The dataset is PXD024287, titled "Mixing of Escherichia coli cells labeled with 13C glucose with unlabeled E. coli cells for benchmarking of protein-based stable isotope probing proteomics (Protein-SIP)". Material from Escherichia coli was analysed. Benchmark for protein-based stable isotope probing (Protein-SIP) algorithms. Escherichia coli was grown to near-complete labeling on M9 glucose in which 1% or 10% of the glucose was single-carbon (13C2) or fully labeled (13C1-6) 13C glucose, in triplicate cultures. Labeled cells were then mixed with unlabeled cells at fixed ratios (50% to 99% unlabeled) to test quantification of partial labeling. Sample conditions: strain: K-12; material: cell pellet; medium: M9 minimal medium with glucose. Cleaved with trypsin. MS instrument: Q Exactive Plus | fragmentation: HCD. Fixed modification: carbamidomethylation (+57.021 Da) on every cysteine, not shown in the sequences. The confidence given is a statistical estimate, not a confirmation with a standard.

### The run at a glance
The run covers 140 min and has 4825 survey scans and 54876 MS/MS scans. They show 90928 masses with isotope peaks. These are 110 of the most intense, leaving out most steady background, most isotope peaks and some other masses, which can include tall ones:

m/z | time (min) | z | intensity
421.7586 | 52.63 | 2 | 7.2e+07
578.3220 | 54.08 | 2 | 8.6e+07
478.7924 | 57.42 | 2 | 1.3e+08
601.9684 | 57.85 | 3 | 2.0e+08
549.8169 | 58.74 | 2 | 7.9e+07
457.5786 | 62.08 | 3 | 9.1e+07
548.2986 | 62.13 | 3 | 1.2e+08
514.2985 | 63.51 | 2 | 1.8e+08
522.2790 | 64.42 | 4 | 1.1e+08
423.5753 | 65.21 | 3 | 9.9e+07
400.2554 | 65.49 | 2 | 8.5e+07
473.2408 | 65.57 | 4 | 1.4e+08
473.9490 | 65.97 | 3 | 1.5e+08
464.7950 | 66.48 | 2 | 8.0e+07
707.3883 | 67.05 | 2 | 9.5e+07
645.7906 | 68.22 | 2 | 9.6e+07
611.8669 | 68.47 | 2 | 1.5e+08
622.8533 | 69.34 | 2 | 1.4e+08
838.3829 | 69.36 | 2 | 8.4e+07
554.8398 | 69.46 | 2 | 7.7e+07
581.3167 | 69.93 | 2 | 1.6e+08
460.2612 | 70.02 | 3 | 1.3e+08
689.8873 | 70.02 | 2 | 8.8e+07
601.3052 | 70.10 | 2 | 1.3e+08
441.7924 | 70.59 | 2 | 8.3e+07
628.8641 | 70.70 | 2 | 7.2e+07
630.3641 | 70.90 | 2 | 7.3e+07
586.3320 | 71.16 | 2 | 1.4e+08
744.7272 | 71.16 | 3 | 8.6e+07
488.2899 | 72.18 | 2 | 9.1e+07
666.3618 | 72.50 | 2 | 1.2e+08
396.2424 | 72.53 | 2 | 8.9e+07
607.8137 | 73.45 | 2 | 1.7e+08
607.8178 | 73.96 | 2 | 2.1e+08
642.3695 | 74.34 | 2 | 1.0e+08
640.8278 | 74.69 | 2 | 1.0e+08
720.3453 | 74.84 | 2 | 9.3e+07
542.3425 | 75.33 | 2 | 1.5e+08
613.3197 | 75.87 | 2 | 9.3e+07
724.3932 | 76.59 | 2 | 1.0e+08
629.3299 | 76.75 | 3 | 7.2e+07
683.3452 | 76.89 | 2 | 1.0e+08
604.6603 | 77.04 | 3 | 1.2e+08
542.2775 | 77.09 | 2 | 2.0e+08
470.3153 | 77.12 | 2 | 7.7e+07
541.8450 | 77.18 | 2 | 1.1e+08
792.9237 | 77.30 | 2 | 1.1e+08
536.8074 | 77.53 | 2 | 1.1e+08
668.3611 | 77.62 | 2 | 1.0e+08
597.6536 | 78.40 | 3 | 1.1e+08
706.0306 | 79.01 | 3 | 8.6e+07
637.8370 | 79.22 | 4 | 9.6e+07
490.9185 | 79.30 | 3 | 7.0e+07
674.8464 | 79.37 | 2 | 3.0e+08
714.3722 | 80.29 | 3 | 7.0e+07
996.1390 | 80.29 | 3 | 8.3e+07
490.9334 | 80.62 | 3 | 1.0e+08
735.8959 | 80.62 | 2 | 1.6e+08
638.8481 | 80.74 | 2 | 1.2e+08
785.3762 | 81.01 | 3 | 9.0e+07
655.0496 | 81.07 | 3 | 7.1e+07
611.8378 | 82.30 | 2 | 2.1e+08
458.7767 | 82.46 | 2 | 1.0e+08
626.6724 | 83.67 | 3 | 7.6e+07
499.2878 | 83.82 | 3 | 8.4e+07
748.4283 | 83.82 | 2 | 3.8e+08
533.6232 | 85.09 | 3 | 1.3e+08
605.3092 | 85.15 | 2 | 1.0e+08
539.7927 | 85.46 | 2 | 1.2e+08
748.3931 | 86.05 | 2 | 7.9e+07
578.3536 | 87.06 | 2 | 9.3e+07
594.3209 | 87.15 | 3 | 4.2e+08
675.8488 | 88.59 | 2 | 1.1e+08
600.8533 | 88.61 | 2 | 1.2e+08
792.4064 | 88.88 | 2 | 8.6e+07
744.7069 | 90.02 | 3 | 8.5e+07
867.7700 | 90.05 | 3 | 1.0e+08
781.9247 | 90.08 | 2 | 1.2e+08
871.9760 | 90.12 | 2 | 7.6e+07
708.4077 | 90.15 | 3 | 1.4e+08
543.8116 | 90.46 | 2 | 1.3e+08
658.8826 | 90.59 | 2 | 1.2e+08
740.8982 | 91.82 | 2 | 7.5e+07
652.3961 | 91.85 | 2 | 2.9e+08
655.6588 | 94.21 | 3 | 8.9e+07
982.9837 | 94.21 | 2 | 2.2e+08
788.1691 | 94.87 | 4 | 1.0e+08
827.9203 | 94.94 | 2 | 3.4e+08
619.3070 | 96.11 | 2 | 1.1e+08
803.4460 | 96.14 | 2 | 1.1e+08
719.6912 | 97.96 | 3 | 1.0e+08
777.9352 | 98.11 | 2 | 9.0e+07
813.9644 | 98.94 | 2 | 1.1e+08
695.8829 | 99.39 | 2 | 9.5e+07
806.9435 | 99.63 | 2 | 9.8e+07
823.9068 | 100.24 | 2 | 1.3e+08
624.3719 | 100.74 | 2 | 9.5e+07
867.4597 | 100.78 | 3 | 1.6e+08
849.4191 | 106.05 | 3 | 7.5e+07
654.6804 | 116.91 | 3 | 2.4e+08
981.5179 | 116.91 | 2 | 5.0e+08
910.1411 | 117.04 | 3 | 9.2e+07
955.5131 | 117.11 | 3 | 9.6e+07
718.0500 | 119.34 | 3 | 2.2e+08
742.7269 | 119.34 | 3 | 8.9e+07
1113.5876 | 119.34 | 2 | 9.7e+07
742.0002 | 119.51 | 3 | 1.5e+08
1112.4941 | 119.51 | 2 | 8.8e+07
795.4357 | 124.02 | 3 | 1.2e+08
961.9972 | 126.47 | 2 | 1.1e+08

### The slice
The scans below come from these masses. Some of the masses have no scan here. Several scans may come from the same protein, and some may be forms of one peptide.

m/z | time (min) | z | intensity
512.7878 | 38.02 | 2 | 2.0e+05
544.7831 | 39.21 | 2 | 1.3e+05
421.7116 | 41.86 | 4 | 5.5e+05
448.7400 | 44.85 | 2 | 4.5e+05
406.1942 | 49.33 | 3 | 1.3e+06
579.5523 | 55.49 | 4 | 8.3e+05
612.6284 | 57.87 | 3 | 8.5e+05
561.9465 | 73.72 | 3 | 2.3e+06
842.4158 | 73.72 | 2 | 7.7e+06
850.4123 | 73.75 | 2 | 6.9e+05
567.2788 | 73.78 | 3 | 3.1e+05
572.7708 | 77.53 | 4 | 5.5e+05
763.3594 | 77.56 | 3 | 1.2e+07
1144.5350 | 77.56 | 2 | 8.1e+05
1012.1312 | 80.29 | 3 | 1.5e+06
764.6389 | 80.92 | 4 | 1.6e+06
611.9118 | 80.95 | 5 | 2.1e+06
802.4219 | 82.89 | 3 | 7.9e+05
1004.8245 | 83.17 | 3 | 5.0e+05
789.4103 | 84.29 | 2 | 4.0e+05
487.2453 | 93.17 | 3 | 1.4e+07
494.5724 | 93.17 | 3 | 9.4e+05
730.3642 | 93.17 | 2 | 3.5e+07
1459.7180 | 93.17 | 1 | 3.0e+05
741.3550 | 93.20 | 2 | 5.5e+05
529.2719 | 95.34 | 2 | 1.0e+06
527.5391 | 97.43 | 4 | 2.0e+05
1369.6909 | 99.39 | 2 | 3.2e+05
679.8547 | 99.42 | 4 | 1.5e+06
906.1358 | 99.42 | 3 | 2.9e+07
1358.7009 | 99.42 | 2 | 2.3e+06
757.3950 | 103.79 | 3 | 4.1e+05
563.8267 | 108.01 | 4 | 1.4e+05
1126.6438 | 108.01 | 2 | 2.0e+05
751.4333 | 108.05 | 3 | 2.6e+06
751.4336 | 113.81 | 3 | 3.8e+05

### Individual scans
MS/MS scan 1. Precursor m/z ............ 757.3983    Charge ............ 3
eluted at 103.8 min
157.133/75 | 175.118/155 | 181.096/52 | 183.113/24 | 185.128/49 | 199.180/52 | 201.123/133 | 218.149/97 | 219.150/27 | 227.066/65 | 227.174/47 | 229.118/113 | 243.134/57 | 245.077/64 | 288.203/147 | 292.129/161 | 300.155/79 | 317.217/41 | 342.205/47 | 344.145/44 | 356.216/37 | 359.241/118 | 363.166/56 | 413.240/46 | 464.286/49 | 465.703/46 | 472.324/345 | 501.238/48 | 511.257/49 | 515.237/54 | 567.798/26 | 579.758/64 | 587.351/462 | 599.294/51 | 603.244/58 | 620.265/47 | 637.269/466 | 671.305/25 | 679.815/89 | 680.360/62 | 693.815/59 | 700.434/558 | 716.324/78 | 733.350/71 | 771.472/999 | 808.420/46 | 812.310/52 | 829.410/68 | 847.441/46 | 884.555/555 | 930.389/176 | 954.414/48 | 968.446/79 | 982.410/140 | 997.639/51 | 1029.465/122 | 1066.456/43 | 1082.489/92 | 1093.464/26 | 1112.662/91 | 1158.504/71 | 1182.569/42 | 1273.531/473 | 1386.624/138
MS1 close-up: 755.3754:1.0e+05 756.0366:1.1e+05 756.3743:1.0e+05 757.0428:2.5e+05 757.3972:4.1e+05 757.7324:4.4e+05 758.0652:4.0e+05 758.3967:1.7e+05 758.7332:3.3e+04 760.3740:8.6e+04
Fragment annotation: 175.118 (y1 +R), 288.203 (y2 +L), 359.241 (y3 +A), 472.324 (y4 +I), 587.351 (y5 +D), 700.434 (y6 +L), 771.472 (y7 +A), 884.555 (y8 +L), 997.639 (y9 +I), 1112.662 (y10 +D), 292.129 (b2 +YQ), 363.166 (b3 +A), 599.294 (b5 +VH), 300.155 (b5^2), 930.389 (b8 +SDE), 465.703 (b8^2), 1029.465 (b9 +V), 515.237 (b9^2), 1158.504 (b10 +E), 579.758 (b10^2), 1273.531 (b11 +D), 637.269 (b11^2), 1386.624 (b12 +I), 693.815 (b12^2), 342.205 (y6-NH3^2), 157.133 (LA-CO internal), 185.128 (LA internal), 199.180 (IL-CO internal), 227.066 (DE-H2O internal), 227.174 (IL internal), 245.077 (DE internal), 344.145 (DEV internal), 413.240 (DILA internal)
Proposed peptide: YQAVHSDEVEDILALDIALR
Match probability: 90%
From: Quinone-dependent D-lactate dehydrogenase (dld, P06149)
Probable co-eluting peptide: IDGNYGIILEVNCQTDFVAK/3 at m/z 757.04, with 218.149 (y2), 229.118 (b2), 317.217 (y3), 464.286 (y4), 620.265 (b6), 680.360 (y6), 733.350 (b7), 808.420 (y7), 968.446 (y8), 1082.489 (y9)

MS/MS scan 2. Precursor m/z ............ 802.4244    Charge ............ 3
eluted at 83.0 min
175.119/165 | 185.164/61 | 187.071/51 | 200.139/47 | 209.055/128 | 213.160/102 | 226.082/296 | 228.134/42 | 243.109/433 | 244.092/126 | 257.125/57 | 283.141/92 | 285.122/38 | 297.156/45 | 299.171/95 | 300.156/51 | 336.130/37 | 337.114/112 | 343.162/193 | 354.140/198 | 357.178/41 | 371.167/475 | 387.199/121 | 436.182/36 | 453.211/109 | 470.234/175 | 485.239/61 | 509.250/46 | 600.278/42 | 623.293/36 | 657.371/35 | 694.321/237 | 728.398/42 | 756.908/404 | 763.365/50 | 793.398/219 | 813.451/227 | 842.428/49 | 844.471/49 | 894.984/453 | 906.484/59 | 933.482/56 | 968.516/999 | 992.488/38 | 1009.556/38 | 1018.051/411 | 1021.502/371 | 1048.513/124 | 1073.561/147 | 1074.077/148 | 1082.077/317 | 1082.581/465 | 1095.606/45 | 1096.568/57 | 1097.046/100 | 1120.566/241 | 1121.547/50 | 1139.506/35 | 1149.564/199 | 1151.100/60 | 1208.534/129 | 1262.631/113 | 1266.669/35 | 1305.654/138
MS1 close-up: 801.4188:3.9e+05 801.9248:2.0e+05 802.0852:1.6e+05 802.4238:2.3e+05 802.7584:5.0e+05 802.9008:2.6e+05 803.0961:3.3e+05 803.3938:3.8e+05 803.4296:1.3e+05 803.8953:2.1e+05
Fragment annotation: 175.119 (y1 +R), 728.398 (y12^2), 756.908 (y13^2 +G), 813.451 (y14^2 +I), 894.984 (y15^2 +Y), 968.516 (y16^2 +F), 1018.051 (y17^2 +V), 1082.077 (y18^2 +Q), 243.109 (b2 +NQ), 371.167 (b3 +Q), 470.234 (b4 +V), 657.371 (y5-NH3), 1095.606 (y9-NH3), 1073.561 (y18-NH3^2), 226.082 (b2-NH3), 354.140 (b3-NH3), 453.211 (b4-NH3), 600.278 (b5-NH3), 185.164 (VL-CO internal), 200.139 (QV-CO internal), 213.160 (VL internal), 228.134 (QV internal), 257.125 (QQ internal), 1082.581 (y18^2 M+1)
Proposed peptide: NQQVFYIGTNQPEVLTEIRR
Match probability: 90%
From: Quinone-dependent D-lactate dehydrogenase (dld, P06149)
Probable co-eluting peptide: DALGQVDIVANYNGR/2 at m/z 802.90, with 187.071 (b2), 300.156 (b3), 357.178 (b4), 623.293 (y5), 694.321 (y6), 793.398 (y7), 1021.502 (y9), 1096.568 (b11), 1120.566 (y10), 1305.654 (y12)

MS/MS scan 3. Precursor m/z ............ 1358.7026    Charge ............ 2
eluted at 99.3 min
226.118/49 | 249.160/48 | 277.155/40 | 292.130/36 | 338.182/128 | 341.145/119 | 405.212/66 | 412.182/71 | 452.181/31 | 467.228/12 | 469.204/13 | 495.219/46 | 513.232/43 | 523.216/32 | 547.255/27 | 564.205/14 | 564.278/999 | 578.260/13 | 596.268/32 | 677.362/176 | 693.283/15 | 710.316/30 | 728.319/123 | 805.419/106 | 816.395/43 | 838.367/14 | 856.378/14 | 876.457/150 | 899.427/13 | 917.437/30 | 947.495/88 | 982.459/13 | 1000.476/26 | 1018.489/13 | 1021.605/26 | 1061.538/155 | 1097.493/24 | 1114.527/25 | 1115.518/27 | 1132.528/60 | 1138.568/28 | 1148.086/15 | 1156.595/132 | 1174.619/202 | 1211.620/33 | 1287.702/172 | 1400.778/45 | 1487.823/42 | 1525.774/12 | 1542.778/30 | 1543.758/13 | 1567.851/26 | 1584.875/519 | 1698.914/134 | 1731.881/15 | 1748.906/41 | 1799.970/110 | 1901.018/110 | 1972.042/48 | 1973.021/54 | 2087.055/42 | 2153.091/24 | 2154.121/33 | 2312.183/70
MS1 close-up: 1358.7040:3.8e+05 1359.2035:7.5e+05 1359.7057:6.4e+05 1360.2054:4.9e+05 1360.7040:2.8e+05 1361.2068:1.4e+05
Fragment annotation: 338.182 (y2 +YR), 467.228 (y3 +E), 564.278 (y4 +P), 677.362 (y5 +I), 805.419 (y6 +Q), 876.457 (y7 +A), 947.495 (y8 +A), 1061.538 (y9 +N), 1174.619 (y10 +L), 1287.702 (y11 +I), 1400.778 (y12 +L), 1487.823 (y13 +S), 1584.875 (y14 +P), 1698.914 (y15 +N), 1799.970 (y16 +T), 1901.018 (y17 +T), 1972.042 (y18 +A), 2087.055 (y19 +D), 2312.183 (y21 +PQ), 1156.595 (y21^2), 277.155 (b2 +LY), 405.212 (b3 +Q), 816.395 (b7), 917.437 (b8 +T), 1018.489 (b9 +T), 1132.528 (b10 +N), 1542.778 (b14), 547.255 (y4-NH3), 1567.851 (y14-NH3), 1148.086 (y21-NH3^2), 1211.620 (y22-H2O^2), 728.319 (b6-NH3), 899.427 (b8-H2O), 1000.476 (b9-H2O), 1114.527 (b10-H2O), 1525.774 (b14-NH3), 249.160 (a2), 226.118 (QP internal), 292.130 (YQ internal), 341.145 (PQD internal), 412.182 (PQDA internal), 469.204 (QPQD internal), 513.232 (PQDAT internal)
Proposed peptide: LYQPQDATTNPSLILNAAQIPEYR
Match probability: 99%
From: Transaldolase B (talB, P0A871)

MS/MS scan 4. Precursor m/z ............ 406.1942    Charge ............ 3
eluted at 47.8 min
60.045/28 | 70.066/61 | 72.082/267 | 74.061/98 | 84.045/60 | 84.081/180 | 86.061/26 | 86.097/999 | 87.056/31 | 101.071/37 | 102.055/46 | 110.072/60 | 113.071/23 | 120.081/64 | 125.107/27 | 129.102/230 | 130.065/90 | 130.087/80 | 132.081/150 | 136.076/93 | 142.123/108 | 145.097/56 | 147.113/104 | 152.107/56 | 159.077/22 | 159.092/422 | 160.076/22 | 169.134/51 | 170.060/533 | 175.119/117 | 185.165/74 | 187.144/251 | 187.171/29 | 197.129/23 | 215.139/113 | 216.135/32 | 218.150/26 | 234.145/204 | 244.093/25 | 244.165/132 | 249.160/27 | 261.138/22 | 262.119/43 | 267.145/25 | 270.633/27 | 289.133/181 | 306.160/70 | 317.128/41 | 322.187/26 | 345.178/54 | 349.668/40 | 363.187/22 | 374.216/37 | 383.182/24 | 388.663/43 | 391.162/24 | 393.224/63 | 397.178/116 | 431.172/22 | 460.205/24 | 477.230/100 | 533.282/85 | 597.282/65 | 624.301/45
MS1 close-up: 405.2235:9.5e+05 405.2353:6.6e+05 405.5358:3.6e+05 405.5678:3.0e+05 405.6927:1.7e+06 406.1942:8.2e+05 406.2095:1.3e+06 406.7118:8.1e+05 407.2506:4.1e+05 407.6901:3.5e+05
Fragment annotation: 147.113 (y1 +K), 74.061 (y1^2), 234.145 (y2 +S), 363.187 (y3 +E), 477.230 (y4 +N), 129.102 (y1-H2O), 130.087 (y1-NH3), 216.135 (y2-H2O), 345.178 (y3-H2O), 460.205 (y4-NH3), 60.045 (Imm-S), 84.045 (Imm-E-H2O), 84.081 (Imm-K-NH3), 87.056 (Imm-N), 101.071 (Imm-Q), 102.055 (Imm-E), 110.072 (Imm-H)
Proposed peptide: HKQMTNNESK
Match probability: 45%
Runners-up: something unlisted (prob. 55%)
From: CoA:oxalate CoA-transferase (Z3634, Q8XCJ7), if the peptide is right

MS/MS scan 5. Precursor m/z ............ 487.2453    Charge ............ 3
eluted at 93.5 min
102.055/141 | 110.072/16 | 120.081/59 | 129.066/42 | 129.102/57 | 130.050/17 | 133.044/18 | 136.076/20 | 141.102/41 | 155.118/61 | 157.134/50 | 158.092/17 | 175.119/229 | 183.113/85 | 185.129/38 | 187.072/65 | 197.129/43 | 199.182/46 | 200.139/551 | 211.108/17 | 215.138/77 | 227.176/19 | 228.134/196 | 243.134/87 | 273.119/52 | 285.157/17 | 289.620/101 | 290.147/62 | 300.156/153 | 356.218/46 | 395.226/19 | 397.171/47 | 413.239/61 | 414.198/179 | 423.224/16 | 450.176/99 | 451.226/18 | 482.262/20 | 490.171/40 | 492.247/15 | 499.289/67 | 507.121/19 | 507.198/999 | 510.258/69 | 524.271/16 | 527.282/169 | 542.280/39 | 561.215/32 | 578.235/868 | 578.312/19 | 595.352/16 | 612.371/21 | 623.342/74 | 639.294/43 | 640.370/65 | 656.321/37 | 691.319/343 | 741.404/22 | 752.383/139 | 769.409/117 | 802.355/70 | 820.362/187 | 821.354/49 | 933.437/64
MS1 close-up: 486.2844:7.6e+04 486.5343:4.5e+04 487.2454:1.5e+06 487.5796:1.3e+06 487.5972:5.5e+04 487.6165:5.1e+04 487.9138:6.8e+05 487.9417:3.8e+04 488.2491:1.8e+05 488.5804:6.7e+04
Fragment annotation: 175.119 (y1 +R), 290.147 (y2 +D), 450.176 (y3 +C), 507.198 (y4 +G), 578.235 (y5 +A), 289.620 (y5^2), 691.319 (y6 +L), 820.362 (y7 +E), 228.134 (b2 +NI), 285.157 (b3 +G), 414.198 (b4 +E), 527.282 (b5 +I), 640.370 (b6 +L), 769.409 (b7 +E), 158.092 (y1-NH3), 273.119 (y2-NH3), 490.171 (y4-NH3), 802.355 (y7-H2O), 211.108 (b2-NH3), 397.171 (b4-NH3), 510.258 (b5-NH3), 623.342 (b6-NH3), 752.383 (b7-NH3), 200.139 (a2), 499.289 (a5), 612.371 (a6), 129.066 (AG internal), 157.134 (LA-CO internal), 185.129 (LA internal), 187.072 (GE internal), 199.182 (IL-CO internal), 215.138 (EI-CO internal), 227.176 (IL internal), 243.134 (EI internal), 300.156 (IGE internal), 356.218 (EIL internal), 413.239 (IGEI internal), 102.055 (Imm-E), 133.044 (Imm-C(cam))
Proposed peptide: NIGEILELAGCDR
Match probability: 99%
From: Transaldolase B (talB, P0A871)

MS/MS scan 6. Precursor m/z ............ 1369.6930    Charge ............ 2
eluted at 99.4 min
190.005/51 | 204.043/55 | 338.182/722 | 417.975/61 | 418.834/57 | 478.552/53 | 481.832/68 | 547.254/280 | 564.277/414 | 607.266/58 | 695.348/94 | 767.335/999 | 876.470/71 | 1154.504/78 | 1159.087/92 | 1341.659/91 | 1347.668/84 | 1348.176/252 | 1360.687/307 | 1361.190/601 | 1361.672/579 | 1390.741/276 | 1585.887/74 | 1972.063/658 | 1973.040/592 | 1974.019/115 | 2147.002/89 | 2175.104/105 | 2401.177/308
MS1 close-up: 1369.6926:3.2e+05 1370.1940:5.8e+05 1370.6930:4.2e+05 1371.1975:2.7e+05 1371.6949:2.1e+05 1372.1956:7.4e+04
Fragment annotation: 338.182 (y2 +YR), 564.277 (y4 +PE), 876.470 (y7 +AQI), 1972.063 (y18), 767.335 (b6), 1154.504 (b10), 2175.104 (b20), 2401.177 (b22 +PE), 547.254 (y4-NH3), 1159.087 (y21-NH3^2), 1360.687 (precursor-H2O^2), 1361.190 (precursor-NH3^2)
Proposed peptide: LYQPQDATTNPSLILNAAQIPEYR and a sodium ion in place of a proton (+21.982 Da), position not fixed by the fragments
Match probability: 40%
Runners-up: something unlisted (prob. 60%)
From: Transaldolase B (talB, P0A871), if the peptide is right

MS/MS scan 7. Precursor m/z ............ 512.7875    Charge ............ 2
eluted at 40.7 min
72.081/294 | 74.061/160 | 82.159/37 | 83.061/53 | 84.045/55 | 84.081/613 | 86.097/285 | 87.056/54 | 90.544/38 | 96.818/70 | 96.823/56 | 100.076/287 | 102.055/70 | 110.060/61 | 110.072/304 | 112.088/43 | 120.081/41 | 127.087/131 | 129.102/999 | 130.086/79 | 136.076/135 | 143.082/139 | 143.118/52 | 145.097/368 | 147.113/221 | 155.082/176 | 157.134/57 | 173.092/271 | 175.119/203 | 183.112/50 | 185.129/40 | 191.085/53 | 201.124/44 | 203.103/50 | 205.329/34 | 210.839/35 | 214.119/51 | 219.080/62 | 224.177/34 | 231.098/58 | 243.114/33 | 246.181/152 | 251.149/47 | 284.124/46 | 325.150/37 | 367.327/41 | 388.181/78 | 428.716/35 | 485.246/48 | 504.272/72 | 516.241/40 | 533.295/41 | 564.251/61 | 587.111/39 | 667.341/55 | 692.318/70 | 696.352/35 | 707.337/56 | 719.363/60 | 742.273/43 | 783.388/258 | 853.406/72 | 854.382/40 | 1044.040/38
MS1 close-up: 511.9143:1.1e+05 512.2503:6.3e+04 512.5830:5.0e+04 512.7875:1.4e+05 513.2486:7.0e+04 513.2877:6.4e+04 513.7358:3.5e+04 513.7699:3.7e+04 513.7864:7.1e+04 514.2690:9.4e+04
Fragment annotation: 147.113 (y1 +K), 246.181 (y2 +V), 533.295 (y5 +TGE), 696.352 (y6 +Y), 783.388 (y7 +S), 129.102 (y1-H2O), 130.086 (y1-NH3), 224.177 (b2-H2O), 504.272 (precursor-NH3^2), 72.081 (Imm-V), 74.061 (Imm-T), 84.045 (Imm-E-H2O), 84.081 (Imm-K-NH3), 86.097 (Imm-L/I), 102.055 (Imm-E), 136.076 (Imm-Y)
Proposed peptide: KLSYTGEVK
Match probability: 99%
From: Transaldolase B (talB, P0A871)

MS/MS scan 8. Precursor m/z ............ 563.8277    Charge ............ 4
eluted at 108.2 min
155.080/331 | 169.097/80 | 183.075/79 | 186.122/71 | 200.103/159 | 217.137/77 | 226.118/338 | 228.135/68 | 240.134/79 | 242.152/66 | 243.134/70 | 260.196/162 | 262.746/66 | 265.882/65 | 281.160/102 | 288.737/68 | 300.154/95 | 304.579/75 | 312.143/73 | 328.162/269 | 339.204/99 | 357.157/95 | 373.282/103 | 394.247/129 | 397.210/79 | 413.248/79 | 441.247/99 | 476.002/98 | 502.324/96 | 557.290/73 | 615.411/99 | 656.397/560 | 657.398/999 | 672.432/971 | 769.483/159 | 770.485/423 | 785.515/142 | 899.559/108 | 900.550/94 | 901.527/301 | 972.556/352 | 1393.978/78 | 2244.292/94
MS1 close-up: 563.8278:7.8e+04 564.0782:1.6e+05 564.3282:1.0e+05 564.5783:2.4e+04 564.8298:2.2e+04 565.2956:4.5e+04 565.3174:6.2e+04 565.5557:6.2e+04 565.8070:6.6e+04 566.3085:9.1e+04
Fragment annotation: 260.196 (y2 +LK), 373.282 (y3 +I), 502.324 (y4 +E), 615.411 (y5 +L), 672.432 (y6 +G), 785.515 (y7 +I), 899.559 (y8 +N), 200.103 (b2 +AQ), 328.162 (b3 +Q), 441.247 (b4 +I), 183.075 (b2-NH3), 300.154 (GLE internal)
Proposed peptide: AQQIVDATDKLAVNIGLEILK
Match probability: 99%
From: Transaldolase B (talB, P0A871)

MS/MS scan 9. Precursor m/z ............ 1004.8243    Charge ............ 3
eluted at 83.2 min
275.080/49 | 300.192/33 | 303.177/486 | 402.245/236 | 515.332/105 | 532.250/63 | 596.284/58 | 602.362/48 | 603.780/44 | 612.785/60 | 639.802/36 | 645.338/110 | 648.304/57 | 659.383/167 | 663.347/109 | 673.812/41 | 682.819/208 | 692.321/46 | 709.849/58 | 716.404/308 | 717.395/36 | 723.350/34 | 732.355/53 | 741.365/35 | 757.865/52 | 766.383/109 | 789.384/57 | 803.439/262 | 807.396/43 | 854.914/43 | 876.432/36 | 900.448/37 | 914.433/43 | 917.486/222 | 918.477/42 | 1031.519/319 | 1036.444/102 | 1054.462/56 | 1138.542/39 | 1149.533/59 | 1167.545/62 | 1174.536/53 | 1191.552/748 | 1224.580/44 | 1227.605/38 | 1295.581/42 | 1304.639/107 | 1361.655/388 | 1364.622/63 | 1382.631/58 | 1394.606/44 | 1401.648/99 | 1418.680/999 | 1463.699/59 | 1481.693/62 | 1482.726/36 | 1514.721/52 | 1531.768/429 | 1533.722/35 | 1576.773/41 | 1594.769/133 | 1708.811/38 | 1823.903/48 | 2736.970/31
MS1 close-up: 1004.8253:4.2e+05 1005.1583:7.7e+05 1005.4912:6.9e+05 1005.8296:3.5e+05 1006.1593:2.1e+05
Fragment annotation: 303.177 (y2 +QR), 402.245 (y3 +V), 515.332 (y4 +L), 602.362 (y5 +S), 659.383 (y6 +G), 716.404 (y7 +G), 803.439 (y8 +S), 917.486 (y9 +N), 1031.519 (y10 +N), 1191.552 (y11 +C), 596.284 (y11^2), 1304.639 (y12 +I), 1361.655 (y13 +G), 1418.680 (y14 +G), 709.849 (y14^2), 1531.768 (y15 +I), 766.383 (y15^2), 663.347 (b6), 807.396 (b8 +GS), 1054.462 (b10 +SC), 1167.545 (b11 +I), 1224.580 (b12 +G), 612.785 (b12^2), 1295.581 (b13 +A), 648.304 (b13^2), 1382.631 (b14 +S), 1481.693 (b15 +V), 741.365 (b15^2), 1594.769 (b16 +I), 1708.811 (b18 +GG), 854.914 (b18^2), 900.448 (y9-NH3), 1174.536 (y11-NH3), 1401.648 (y14-NH3), 1514.721 (y15-NH3), 757.865 (y15-NH3^2), 1138.542 (y23-NH3^2), 532.250 (b5-H2O), 645.338 (b6-H2O), 789.384 (b8-H2O), 876.432 (b9-H2O), 1036.444 (b10-H2O), 1149.533 (b11-H2O), 603.780 (b12-H2O^2), 1364.622 (b14-H2O), 682.819 (b14-H2O^2), 1463.699 (b15-H2O), 732.355 (b15-H2O^2), 1576.773 (b16-H2O), 275.080 (CN internal), 300.192 (SVI internal)
Proposed peptide: EPHSVIGSSCIGASVIGGICNNSGGSLVQR
Match probability: 99%
From: Quinone-dependent D-lactate dehydrogenase (dld, P06149)

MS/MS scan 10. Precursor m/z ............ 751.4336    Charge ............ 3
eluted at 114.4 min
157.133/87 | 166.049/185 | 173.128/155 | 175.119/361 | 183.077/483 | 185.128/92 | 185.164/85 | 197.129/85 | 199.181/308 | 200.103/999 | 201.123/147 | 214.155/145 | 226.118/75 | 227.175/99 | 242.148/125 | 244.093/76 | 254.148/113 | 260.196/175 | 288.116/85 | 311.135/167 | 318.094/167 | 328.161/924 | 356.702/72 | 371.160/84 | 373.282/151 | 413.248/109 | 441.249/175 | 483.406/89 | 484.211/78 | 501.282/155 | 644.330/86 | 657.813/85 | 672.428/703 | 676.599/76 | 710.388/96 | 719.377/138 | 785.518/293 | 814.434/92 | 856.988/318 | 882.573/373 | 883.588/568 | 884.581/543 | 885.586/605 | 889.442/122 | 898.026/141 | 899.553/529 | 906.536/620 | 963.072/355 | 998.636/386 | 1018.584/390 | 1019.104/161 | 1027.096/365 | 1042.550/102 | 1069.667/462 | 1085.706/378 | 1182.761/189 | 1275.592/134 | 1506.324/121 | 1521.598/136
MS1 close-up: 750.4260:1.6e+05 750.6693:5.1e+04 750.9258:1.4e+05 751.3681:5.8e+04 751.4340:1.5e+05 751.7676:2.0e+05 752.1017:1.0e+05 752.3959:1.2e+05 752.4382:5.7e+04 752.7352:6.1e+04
Same neutral mass as scan 8, in a different charge state, but 6 min later. The peaks in common include scan 8's b2, b3, b4, y2, y3, y6, y7 and y8.
Fragment annotation: 260.196 (y2 +LK), 373.282 (y3 +I), 672.428 (y6 +GLE), 785.518 (y7 +I), 899.553 (y8 +N), 998.636 (y9 +V), 1069.667 (y10 +A), 1182.761 (y11 +L), 856.988 (y16^2), 906.536 (y17^2 +V), 963.072 (y18^2 +I), 1027.096 (y19^2 +Q), 200.103 (b2 +AQ), 328.161 (b3 +Q), 441.249 (b4 +I), 898.026 (y17-NH3^2), 1018.584 (y19-NH3^2), 183.077 (b2-NH3), 311.135 (b3-NH3), 157.133 (LA-CO internal), 185.128 (LA internal), 199.181 (IL-CO internal), 214.155 (QI-CO internal), 227.175 (IL internal), 242.148 (QI internal)
Proposed peptide: AQQIVDATDKLAVNIGLEILK
Match probability: 99%
From: Transaldolase B (talB, P0A871)

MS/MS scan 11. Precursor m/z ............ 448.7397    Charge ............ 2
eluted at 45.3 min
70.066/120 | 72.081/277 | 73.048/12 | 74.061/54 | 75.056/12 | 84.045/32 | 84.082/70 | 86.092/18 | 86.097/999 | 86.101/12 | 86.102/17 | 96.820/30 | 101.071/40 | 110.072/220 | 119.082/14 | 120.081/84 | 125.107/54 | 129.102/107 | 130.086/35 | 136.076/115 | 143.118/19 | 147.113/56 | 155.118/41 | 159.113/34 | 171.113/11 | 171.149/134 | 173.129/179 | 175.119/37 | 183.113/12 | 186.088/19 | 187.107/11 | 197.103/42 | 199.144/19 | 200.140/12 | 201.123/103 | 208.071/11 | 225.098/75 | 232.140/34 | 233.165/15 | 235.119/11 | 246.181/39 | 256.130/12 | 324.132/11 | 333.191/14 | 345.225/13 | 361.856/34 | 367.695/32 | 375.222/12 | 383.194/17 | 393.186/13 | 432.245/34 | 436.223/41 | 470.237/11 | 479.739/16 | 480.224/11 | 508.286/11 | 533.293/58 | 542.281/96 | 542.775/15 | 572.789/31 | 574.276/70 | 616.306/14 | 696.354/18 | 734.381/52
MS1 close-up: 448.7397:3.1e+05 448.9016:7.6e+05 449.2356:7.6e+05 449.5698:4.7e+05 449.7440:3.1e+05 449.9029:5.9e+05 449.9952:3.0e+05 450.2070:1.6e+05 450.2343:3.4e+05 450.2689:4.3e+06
Against scan 7, this peptide measures about 128.10 Da lighter. The peaks in common include scan 7's y1, y2, y5 and y6.
Fragment annotation: 147.113 (y1 +K), 246.181 (y2 +V), 375.222 (y3 +E), 432.245 (y4 +G), 533.293 (y5 +T), 696.354 (y6 +Y), 201.123 (b2 +LS), 129.102 (y1-H2O), 130.086 (y1-NH3), 383.194 (y7-H2O^2), 183.113 (b2-H2O), 173.129 (a2), 72.081 (Imm-V), 74.061 (Imm-T), 84.045 (Imm-E-H2O), 84.082 (Imm-K-NH3), 86.097 (Imm-L/I), 136.076 (Imm-Y)
Proposed peptide: LSYTGEVK
Match probability: 99%
From: Transaldolase B (talB, P0A871)

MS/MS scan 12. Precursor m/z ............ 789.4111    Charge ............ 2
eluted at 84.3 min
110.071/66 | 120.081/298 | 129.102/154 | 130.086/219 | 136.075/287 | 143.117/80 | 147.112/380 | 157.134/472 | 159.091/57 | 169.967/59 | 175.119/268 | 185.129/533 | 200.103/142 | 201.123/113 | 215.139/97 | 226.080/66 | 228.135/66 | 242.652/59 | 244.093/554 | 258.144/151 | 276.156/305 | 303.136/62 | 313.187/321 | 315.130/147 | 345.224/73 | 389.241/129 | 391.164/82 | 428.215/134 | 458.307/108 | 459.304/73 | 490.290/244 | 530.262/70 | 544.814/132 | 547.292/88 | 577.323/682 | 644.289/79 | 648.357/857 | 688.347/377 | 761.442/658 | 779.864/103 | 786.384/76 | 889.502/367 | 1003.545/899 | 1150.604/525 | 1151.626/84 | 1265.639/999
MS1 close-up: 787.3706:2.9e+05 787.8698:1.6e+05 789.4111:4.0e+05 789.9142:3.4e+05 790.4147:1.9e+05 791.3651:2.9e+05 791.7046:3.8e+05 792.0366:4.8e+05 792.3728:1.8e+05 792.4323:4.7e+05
Fragment annotation: 147.112 (y1 +K), 276.156 (y2 +E), 389.241 (y3 +L), 490.290 (y4 +T), 577.323 (y5 +S), 648.357 (y6 +A), 761.442 (y7 +L), 889.502 (y8 +Q), 1003.545 (y9 +N), 1150.604 (y10 +F), 1265.639 (y11 +D), 185.129 (b2 +LA), 313.187 (b3 +Q), 428.215 (b4 +D), 129.102 (y1-H2O), 130.086 (y1-NH3), 258.144 (y2-H2O), 688.347 (y12-H2O^2), 157.134 (a2), 200.103 (AQ internal), 215.139 (TL internal), 244.093 (QD internal), 315.130 (AQD internal), 391.164 (QDF internal), 120.081 (Imm-F)
Proposed peptide: LAQDFNQLASTLEK
Match probability: 99%
From: Signal transduction histidine-protein kinase BaeS (baeS, P30847)

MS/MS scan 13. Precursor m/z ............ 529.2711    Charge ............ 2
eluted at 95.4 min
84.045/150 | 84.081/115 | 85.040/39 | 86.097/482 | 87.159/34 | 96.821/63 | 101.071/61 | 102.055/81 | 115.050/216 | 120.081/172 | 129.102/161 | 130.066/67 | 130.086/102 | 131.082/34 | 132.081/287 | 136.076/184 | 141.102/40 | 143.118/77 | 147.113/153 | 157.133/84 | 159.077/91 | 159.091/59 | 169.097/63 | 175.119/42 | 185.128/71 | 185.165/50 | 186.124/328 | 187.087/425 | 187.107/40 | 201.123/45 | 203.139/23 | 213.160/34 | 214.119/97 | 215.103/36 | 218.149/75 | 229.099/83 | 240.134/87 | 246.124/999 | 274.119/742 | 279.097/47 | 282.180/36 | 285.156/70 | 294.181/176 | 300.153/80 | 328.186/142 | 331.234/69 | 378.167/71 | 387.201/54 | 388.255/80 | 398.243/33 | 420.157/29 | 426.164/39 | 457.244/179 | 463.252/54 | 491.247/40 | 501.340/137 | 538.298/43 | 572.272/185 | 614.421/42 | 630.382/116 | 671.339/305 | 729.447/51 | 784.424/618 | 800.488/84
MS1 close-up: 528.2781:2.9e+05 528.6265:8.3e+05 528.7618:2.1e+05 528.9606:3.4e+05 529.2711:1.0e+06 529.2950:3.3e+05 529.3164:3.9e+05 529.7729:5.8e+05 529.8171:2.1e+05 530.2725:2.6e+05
Fragment annotation: 147.113 (y1 +K), 294.181 (y2 +F), 457.244 (y3 +Y), 572.272 (y4 +D), 671.339 (y5 +V), 784.424 (y6 +L), 274.119 (b2 +SW), 387.201 (b3 +L), 129.102 (y1-H2O), 130.086 (y1-NH3), 246.124 (a2), 185.165 (LV-CO internal), 187.107 (VD-CO internal), 213.160 (LV internal), 215.103 (VD internal), 279.097 (DY internal), 328.186 (LVD internal), 378.167 (VDY internal), 426.164 (DYF internal), 491.247 (LVDY internal), 84.081 (Imm-K-NH3), 86.097 (Imm-L/I), 120.081 (Imm-F), 136.076 (Imm-Y), 159.091 (Imm-W)
Proposed peptide: SWLVDYFK
Match probability: 99%
From: Quinone-dependent D-lactate dehydrogenase (dld, P06149)
Probable co-eluting peptide: NVALEEQAVEAVLAK/3 at m/z 528.63, with 214.119 (b2), 218.149 (y2), 285.156 (b3), 331.234 (y3), 398.243 (b4), 501.340 (y5), 630.382 (y6), 729.447 (y7), 800.488 (y8)

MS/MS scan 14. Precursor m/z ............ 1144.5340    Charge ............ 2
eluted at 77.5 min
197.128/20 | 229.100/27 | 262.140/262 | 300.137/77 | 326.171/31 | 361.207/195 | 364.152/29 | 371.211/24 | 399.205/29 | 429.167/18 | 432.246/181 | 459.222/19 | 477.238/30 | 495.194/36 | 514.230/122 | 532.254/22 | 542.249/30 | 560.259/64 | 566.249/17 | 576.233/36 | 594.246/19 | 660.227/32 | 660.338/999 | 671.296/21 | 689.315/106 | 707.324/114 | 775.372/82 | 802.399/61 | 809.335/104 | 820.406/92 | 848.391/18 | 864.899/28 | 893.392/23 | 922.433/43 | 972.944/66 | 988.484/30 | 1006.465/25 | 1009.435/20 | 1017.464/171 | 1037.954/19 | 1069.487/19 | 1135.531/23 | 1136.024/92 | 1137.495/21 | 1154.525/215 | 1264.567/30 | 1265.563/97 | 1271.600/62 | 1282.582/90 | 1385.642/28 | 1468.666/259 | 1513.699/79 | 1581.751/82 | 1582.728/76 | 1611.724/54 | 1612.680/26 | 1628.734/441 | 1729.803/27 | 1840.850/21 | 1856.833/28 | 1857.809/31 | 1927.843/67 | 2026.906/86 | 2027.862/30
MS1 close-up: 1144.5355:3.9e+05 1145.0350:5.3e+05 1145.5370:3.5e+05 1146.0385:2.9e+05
Fragment annotation: 262.140 (y2 +DK), 361.207 (y3 +V), 432.246 (y4 +A), 660.338 (y6 +PM), 775.372 (y7 +D), 1017.464 (y9 +NQ), 1154.525 (y10 +H), 1282.582 (y11 +Q), 1468.666 (y12 +W), 1581.751 (y13 +L), 864.899 (y14^2 +F), 972.944 (y16^2 +SE), 560.259 (b5), 707.324 (b6 +F), 820.406 (b7 +L), 1271.600 (b10 +WQH), 1385.642 (b11 +N), 1513.699 (b12 +Q), 1628.734 (b13 +D), 1856.833 (b15 +PM), 1927.843 (b16 +A), 2026.906 (b17 +V), 1137.495 (y10-NH3), 1264.567 (y11-H2O), 1265.563 (y11-NH3), 1840.850 (y15-NH3), 197.128 (b2-H2O), 326.171 (b3-H2O), 542.249 (b5-H2O), 689.315 (b6-H2O), 802.399 (b7-H2O), 988.484 (b8-H2O), 1611.724 (b13-NH3), 1135.531 (precursor-H2O^2), 1136.024 (precursor-NH3^2), 229.100 (PM internal), 300.137 (PMA internal), 364.152 (SEF internal), 399.205 (PMAV internal), 495.194 (HNQD internal), 514.230 (PMAVD internal), 566.249 (WQHN internal)
Proposed peptide: ITESEFLWQHNQDPMAVDK
Match probability: 99%
From: Transaldolase B (talB, P0A871)

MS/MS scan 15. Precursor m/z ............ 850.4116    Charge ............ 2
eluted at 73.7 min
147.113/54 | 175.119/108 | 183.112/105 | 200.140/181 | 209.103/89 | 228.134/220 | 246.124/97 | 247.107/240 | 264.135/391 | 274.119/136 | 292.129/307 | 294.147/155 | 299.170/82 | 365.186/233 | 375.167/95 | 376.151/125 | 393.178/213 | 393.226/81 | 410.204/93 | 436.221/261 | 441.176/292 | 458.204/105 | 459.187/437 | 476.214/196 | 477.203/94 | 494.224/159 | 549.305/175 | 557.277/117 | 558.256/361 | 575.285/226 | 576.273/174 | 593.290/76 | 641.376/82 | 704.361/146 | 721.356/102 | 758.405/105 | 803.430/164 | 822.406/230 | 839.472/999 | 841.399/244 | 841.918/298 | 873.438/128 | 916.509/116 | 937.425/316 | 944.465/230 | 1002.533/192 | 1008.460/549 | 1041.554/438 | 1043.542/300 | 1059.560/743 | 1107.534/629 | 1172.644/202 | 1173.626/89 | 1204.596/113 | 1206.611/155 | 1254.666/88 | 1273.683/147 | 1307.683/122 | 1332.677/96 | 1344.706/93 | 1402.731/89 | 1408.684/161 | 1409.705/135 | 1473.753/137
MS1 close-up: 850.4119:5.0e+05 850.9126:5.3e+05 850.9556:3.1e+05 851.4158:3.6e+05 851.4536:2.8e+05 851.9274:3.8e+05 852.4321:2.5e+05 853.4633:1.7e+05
Fragment annotation: 147.113 (y1 +K), 294.147 (y2 +M[Oxidation]), 365.186 (y3 +A), 436.221 (y4 +A), 549.305 (y5 +I), 721.356 (y7 +GD), 822.406 (y8 +T), 937.425 (y9 +D), 1008.460 (y10 +A), 1107.534 (y11 +V), 1206.611 (y12 +V), 1408.684 (y14 +TT), 292.129 (b2 +QY), 393.178 (b3 +T), 494.224 (b4 +T), 593.290 (b5 +V), 758.405 (y8-CH4SO), 944.465 (y10-CH4SO), 1043.542 (y11-CH4SO), 1344.706 (y14-CH4SO), 274.119 (b2-H2O), 375.167 (b3-H2O), 376.151 (b3-NH3), 476.214 (b4-H2O), 477.203 (b4-NH3), 575.285 (b5-H2O), 576.273 (b5-NH3), 264.135 (a2), 841.399 (precursor-H2O^2)
Proposed peptide: QYTTVVADTGDIAAM[Oxidation]K
Match probability: 99%
From: Transaldolase B (talB, P0A871)

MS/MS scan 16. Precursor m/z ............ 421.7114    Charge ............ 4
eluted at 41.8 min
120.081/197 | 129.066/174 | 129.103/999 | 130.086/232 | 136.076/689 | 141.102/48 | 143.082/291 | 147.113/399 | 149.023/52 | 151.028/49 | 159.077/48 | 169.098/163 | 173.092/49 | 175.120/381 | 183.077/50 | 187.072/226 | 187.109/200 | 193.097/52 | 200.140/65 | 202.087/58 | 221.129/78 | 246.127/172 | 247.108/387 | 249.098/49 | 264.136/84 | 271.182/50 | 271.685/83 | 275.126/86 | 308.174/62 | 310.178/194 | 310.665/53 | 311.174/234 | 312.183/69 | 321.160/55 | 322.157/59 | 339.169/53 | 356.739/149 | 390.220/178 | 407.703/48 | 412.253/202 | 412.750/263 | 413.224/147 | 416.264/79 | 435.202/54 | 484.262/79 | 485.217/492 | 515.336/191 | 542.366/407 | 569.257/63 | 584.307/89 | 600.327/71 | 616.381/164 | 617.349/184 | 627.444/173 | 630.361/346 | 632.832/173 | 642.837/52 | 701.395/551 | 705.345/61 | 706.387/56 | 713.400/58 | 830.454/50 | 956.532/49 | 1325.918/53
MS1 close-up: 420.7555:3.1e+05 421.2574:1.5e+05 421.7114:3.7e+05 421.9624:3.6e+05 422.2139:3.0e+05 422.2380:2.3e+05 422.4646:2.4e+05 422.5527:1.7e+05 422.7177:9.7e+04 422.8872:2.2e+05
Fragment annotation: 147.113 (y1 +K), 310.178 (y2 +Y), 617.349 (y5 +GHL), 830.454 (y7 +NV), 484.262 (y8^2 +H), 584.307 (y10^2 +AE), 632.832 (y11^2 +P), 129.066 (b2 +GA), 129.103 (y1-H2O), 130.086 (y1-NH3), 600.327 (y5-NH3), 705.345 (y12-H2O^2), 308.174 (GHL internal), 435.202 (PAEH internal), 136.076 (Imm-Y)
Proposed peptide: GAQYPAEHNVGHLYK
Match probability: 99%
From: Quinone-dependent D-lactate dehydrogenase (dld, P06149)
Probable co-eluting peptide: AAADVQLR/2 at m/z 422.24, with 143.082 (b2), 175.120 (y1), 416.264 (y3), 515.336 (y4), 630.361 (y5), 701.395 (y6)

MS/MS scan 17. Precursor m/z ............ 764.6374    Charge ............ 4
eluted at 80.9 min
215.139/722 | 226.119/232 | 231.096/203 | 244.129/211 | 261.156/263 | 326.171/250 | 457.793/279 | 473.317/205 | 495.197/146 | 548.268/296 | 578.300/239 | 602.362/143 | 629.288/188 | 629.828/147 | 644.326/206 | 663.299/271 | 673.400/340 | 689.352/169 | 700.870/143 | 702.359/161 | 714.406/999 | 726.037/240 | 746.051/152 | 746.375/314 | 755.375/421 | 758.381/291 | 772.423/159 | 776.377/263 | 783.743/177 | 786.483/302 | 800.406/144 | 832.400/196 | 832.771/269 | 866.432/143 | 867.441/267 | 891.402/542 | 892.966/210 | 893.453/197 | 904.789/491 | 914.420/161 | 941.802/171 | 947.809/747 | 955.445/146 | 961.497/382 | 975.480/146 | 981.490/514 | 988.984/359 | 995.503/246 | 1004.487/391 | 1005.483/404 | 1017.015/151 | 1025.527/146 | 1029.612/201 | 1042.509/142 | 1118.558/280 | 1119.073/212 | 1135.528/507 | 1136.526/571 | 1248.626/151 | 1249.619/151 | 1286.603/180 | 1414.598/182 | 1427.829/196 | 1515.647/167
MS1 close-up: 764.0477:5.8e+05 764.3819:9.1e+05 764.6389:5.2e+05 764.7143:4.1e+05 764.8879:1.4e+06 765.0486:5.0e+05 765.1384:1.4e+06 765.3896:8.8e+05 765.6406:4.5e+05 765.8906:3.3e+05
Fragment annotation: 473.317 (y4), 602.362 (y5 +E), 673.400 (y6 +A), 786.483 (y7 +L), 457.793 (y8^2 +K), 1029.612 (y9 +D), 714.406 (y13^2), 892.966 (y16^2 +NQD), 961.497 (y17^2 +H), 1025.527 (y18^2 +Q), 1118.558 (y19^2 +W), 746.051 (y19^3), 783.743 (y20^3 +L), 1248.626 (y21^2 +F), 832.771 (y21^3), 904.789 (y23^3 +SE), 947.809 (y24^3 +E), 981.490 (y25^3 +T), 215.139 (b2 +IT), 1135.528 (b19^2), 1017.015 (y18-NH3^2), 326.171 (b3-H2O), 955.445 (b16-H2O^2), 231.096 (TE internal), 244.129 (DK internal), 495.197 (HNQD internal)
Proposed peptide: ITESEFLWQHNQDPMAVDKLAEGIRK
Match probability: 99%
From: Transaldolase B (talB, P0A871)
Probable co-eluting peptide: DAKDQAGIDKIMIDLDGTENK/3 at m/z 764.05, with 261.156 (y2), 548.268 (y5), 629.288 (b6), 776.377 (y7), 891.402 (y8), 914.420 (b9), 1004.487 (y9), 1042.509 (b10)

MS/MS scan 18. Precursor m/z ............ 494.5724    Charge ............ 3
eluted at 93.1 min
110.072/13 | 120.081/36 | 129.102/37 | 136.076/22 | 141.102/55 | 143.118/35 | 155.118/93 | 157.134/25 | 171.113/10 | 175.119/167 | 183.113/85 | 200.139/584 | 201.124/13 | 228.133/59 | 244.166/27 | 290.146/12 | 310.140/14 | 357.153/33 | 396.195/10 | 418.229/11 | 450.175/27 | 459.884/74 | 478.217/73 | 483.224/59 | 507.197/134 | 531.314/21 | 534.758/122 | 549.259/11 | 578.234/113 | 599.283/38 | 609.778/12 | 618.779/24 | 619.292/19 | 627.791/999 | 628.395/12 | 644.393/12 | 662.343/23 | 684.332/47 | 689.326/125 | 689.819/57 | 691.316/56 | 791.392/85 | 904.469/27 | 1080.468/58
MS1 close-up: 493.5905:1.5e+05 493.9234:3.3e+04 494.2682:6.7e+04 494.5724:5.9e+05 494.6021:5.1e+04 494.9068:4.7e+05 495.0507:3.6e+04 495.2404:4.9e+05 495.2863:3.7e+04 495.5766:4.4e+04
Relative to scan 5, the neutral mass is about 21.98 Da heavier. The peaks in common include that scan's b2, y1, y2, y3, y4, y5 and y6. Moved by the same mass: that scan's b7 to 791.392.
Fragment annotation: 175.119 (y1 +R), 290.146 (y2 +D), 450.175 (y3 +C), 507.197 (y4 +G), 578.234 (y5 +A), 691.316 (y6 +L), 478.217 (y8^2 +LE[Cation:Na]), 534.758 (y9^2 +I), 599.283 (y10^2 +E), 627.791 (y11^2 +G), 684.332 (y12^2 +I), 228.133 (b2 +NI), 791.392 (b7), 904.469 (b8 +L), 618.779 (y11-H2O^2), 200.139 (a2), 143.118 (IG-CO internal), 171.113 (IG internal)
Proposed peptide: NIGEILELAGCDR, carrying a sodium ion in place of a proton (+21.982 Da) at an undetermined site
Match probability: 90%
From: Transaldolase B (talB, P0A871)

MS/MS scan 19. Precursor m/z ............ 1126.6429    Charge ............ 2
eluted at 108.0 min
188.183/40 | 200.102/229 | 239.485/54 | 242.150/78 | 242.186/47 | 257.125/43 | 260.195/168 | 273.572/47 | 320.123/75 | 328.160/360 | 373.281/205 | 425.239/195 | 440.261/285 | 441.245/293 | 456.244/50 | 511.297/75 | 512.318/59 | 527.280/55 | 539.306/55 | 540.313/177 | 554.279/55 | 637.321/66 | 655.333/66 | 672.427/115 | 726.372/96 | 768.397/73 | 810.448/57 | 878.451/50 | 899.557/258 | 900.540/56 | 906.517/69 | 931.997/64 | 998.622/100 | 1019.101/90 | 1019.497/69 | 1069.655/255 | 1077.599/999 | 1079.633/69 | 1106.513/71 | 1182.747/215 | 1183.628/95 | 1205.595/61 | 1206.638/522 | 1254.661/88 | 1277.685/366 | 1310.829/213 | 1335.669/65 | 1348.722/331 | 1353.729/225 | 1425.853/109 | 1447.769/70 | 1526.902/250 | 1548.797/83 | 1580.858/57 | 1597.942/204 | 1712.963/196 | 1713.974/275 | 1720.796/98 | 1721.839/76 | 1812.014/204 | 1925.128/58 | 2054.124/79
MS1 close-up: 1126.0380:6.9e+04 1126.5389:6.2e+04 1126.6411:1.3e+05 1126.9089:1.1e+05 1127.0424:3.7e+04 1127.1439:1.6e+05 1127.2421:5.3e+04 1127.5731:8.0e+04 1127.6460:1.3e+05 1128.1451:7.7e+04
The same neutral mass as scan 10, in a different charge state, but 6 min earlier. Recurring here: scan 10's y2, y3, y6, y8, y9, y10, y11 and y17^2.
Fragment annotation: 260.195 (y2 +LK), 373.281 (y3 +I), 672.427 (y6 +GLE), 899.557 (y8 +NI), 998.622 (y9 +V), 1069.655 (y10 +A), 1182.747 (y11 +L), 1310.829 (y12 +K), 1425.853 (y13 +D), 1526.902 (y14 +T), 1597.942 (y15 +A), 1712.963 (y16 +D), 1812.014 (y17 +V), 906.517 (y17^2), 1925.128 (y18 +I), 200.102 (b2 +AQ), 328.160 (b3 +Q), 441.245 (b4 +I), 540.313 (b5 +V), 655.333 (b6 +D), 726.372 (b7 +A), 1183.628 (b11), 1254.661 (b12 +A), 1353.729 (b13 +V), 1580.858 (b15 +NI), 242.186 (y2-H2O), 637.321 (b6-H2O), 810.448 (b16-H2O^2), 931.997 (b18-NH3^2), 512.318 (a5), 242.150 (QI internal), 257.125 (QQ internal), 456.244 (QIVD internal), 1713.974 (y16 M+1)
Proposed peptide: AQQIVDATDKLAVNIGLEILK
Match probability: 99%
From: Transaldolase B (talB, P0A871)
Probable co-eluting peptide: YEQSVAEEAVVAPVVEETVAAEPIVQEAPAPR/3 at m/z 1126.57, with 440.261 (y4), 511.297 (y5), 768.397 (y7), 1077.599 (y10), 1206.638 (y11), 1277.685 (y12), 1348.722 (y13)

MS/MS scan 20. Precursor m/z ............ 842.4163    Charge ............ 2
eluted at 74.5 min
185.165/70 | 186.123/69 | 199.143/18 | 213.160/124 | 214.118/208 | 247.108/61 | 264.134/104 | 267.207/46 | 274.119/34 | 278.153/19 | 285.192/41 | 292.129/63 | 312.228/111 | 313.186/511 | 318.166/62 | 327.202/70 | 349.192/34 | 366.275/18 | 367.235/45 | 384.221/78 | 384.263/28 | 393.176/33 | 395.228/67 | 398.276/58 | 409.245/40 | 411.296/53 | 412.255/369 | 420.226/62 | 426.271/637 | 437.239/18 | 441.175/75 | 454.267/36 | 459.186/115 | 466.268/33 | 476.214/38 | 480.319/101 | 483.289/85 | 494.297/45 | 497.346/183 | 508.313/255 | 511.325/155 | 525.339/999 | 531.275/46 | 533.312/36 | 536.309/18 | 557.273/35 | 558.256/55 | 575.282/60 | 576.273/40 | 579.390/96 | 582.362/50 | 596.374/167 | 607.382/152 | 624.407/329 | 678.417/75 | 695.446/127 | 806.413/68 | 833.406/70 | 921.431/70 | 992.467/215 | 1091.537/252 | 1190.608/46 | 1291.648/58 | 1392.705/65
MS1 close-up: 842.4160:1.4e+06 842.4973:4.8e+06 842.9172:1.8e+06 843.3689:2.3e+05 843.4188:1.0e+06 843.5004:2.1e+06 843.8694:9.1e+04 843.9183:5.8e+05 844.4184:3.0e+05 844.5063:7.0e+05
Compared with scan 15, this peptide measures about 15.99 Da lighter. Recurring here: scan 15's b2 and b3. Shifted by that mass: scan 15's y2 to 278.153, y3 to 349.192, y4 to 420.226, y5 to 533.312, y8 to 806.413.
Fragment annotation: 278.153 (y2 +MK), 349.192 (y3 +A), 420.226 (y4 +A), 533.312 (y5 +I), 806.413 (y8 +TGD), 921.431 (y9 +D), 992.467 (y10 +A), 1091.537 (y11 +V), 1190.608 (y12 +V), 1291.648 (y13 +T), 1392.705 (y14 +T), 292.129 (b2 +QY), 393.176 (b3 +T), 274.119 (b2-H2O), 476.214 (b4-H2O), 575.282 (b5-H2O), 576.273 (b5-NH3), 264.134 (a2), 833.406 (precursor-H2O^2)
Proposed peptide: QYTTVVADTGDIAAMK
Match probability: 99%
From: Transaldolase B (talB, P0A871)

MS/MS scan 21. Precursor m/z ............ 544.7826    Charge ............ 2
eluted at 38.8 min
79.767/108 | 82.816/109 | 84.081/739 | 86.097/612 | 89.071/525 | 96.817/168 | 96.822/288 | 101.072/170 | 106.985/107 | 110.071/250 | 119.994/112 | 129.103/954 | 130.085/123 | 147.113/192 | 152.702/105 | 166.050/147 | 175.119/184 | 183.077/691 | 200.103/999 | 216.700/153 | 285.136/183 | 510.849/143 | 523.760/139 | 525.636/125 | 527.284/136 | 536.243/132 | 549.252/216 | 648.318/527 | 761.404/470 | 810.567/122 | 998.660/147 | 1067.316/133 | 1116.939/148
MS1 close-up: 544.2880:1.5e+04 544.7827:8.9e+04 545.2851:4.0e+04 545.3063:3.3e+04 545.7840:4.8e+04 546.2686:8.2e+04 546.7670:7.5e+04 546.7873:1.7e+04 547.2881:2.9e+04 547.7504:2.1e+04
Compared with scan 19, the neutral mass is about 1163.72 Da lighter. Shared peaks include scan 19's b2. Moved by the same mass: that scan's y12 to 147.113 (y1 here), y16 to 549.252 (y5 here), y18 to 761.404 (y7 here).
Fragment annotation: 147.113 (y1 +K), 549.252 (y5), 648.318 (y6 +V), 761.404 (y7 +I), 200.103 (b2 +AQ), 129.103 (y1-H2O), 130.085 (y1-NH3), 183.077 (b2-NH3), 84.081 (Imm-K-NH3), 86.097 (Imm-L/I), 101.072 (Imm-Q)
Proposed peptide: AQQIVDATDK
Match probability: 99%
From: Transaldolase B (talB, P0A871)

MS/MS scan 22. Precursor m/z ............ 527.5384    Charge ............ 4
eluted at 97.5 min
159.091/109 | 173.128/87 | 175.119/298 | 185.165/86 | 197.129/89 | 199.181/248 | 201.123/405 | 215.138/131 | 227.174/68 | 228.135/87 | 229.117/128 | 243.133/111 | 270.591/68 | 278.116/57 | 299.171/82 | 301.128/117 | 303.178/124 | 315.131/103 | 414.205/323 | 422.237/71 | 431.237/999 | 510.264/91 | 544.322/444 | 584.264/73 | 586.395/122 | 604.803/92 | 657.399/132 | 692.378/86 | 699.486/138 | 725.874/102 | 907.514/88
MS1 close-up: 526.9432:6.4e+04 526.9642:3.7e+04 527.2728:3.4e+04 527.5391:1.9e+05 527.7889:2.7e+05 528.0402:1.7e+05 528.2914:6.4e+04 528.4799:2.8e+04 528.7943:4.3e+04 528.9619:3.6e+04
Fragment annotation: 175.119 (y1 +R), 303.178 (y2 +Q), 431.237 (y3 +Q), 544.322 (y4 +L), 657.399 (y5 +L), 692.378 (b7), 604.803 (b11^2), 725.874 (b13^2 +LE), 414.205 (y3-NH3), 199.181 (LL-CO internal), 215.138 (LE-CO internal), 227.174 (LL internal), 243.133 (LE internal)
Proposed peptide: GVDVHALKEQMLELLQQR
Match probability: 90%
From: Quinone-dependent D-lactate dehydrogenase (dld, P06149)

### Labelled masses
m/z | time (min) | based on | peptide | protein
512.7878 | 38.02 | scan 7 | KLSYTGEVK | talB
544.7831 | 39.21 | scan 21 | AQQIVDATDK | talB
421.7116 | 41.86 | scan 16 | GAQYPAEHNVGHLYK | dld
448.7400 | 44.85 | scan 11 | LSYTGEVK | talB
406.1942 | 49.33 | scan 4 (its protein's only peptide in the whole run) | HKQMTNNESK (only a guess) | CoA:oxalate CoA-transferase (Q8XCJ7), if the peptide is right (rests on one peptide)
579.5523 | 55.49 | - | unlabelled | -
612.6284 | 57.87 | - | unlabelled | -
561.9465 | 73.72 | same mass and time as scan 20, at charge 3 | QYTTVVADTGDIAAMK | talB
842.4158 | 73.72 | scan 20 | QYTTVVADTGDIAAMK | talB
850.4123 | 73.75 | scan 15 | QYTTVVADTGDIAAM[Oxidation]K | talB
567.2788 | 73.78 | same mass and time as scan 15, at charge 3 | QYTTVVADTGDIAAM[Oxidation]K | talB
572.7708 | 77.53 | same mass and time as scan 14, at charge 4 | ITESEFLWQHNQDPMAVDK | talB
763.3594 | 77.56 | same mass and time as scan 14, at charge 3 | ITESEFLWQHNQDPMAVDK | talB
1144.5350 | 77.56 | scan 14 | ITESEFLWQHNQDPMAVDK | talB
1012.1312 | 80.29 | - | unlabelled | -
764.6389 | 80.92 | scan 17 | ITESEFLWQHNQDPMAVDKLAEGIRK | talB
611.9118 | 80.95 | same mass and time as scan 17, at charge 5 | ITESEFLWQHNQDPMAVDKLAEGIRK | talB
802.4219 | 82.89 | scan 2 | NQQVFYIGTNQPEVLTEIRR | dld
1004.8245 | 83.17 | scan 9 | EPHSVIGSSCIGASVIGGICNNSGGSLVQR | dld
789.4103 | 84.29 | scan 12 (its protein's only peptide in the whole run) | LAQDFNQLASTLEK | baeS (rests on one peptide)
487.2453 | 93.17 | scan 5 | NIGEILELAGCDR | talB
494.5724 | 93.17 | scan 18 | NIGEILELAGCDR, carrying a sodium ion in place of a proton (+21.982 Da) at an undetermined site | talB
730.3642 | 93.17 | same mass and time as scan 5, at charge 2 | NIGEILELAGCDR | talB
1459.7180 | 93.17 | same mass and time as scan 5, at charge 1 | NIGEILELAGCDR | talB
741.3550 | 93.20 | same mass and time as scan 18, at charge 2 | NIGEILELAGCDR + a sodium ion in place of a proton (+21.982 Da) (site open) | talB
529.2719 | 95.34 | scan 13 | SWLVDYFK | dld
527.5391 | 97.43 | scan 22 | GVDVHALKEQMLELLQQR | dld
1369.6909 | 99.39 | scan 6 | LYQPQDATTNPSLILNAAQIPEYR, carrying a sodium ion in place of a proton (+21.982 Da) at an undetermined site (only a guess) | talB, if the peptide is right
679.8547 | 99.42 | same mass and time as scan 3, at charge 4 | LYQPQDATTNPSLILNAAQIPEYR | talB
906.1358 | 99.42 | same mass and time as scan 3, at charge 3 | LYQPQDATTNPSLILNAAQIPEYR | talB
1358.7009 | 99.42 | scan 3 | LYQPQDATTNPSLILNAAQIPEYR | talB
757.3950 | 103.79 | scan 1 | YQAVHSDEVEDILALDIALR | dld
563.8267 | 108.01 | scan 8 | AQQIVDATDKLAVNIGLEILK | talB
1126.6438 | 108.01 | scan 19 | AQQIVDATDKLAVNIGLEILK | talB
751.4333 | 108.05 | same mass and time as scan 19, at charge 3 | AQQIVDATDKLAVNIGLEILK | talB
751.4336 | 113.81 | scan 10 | AQQIVDATDKLAVNIGLEILK | talB

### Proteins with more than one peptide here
- Scans 1, 2, 9, 13, 16 and 22: 6 peptides of Quinone-dependent D-lactate dehydrogenase (dld, P06149). These scans cover residues 137-166, 275-294, 406-413, 444-463 and 504-536 of its 571 residues.
- Scans 3, 5, 7, 8, 10, 11, 14, 15, 17, 18, 19, 20 and 21: 9 peptides of Transaldolase B (talB, P0A871). These scans cover residues 10-49, 67-87, 229-241, 262-270 and 276-301 of its 317 residues. Scan 6 may belong here too.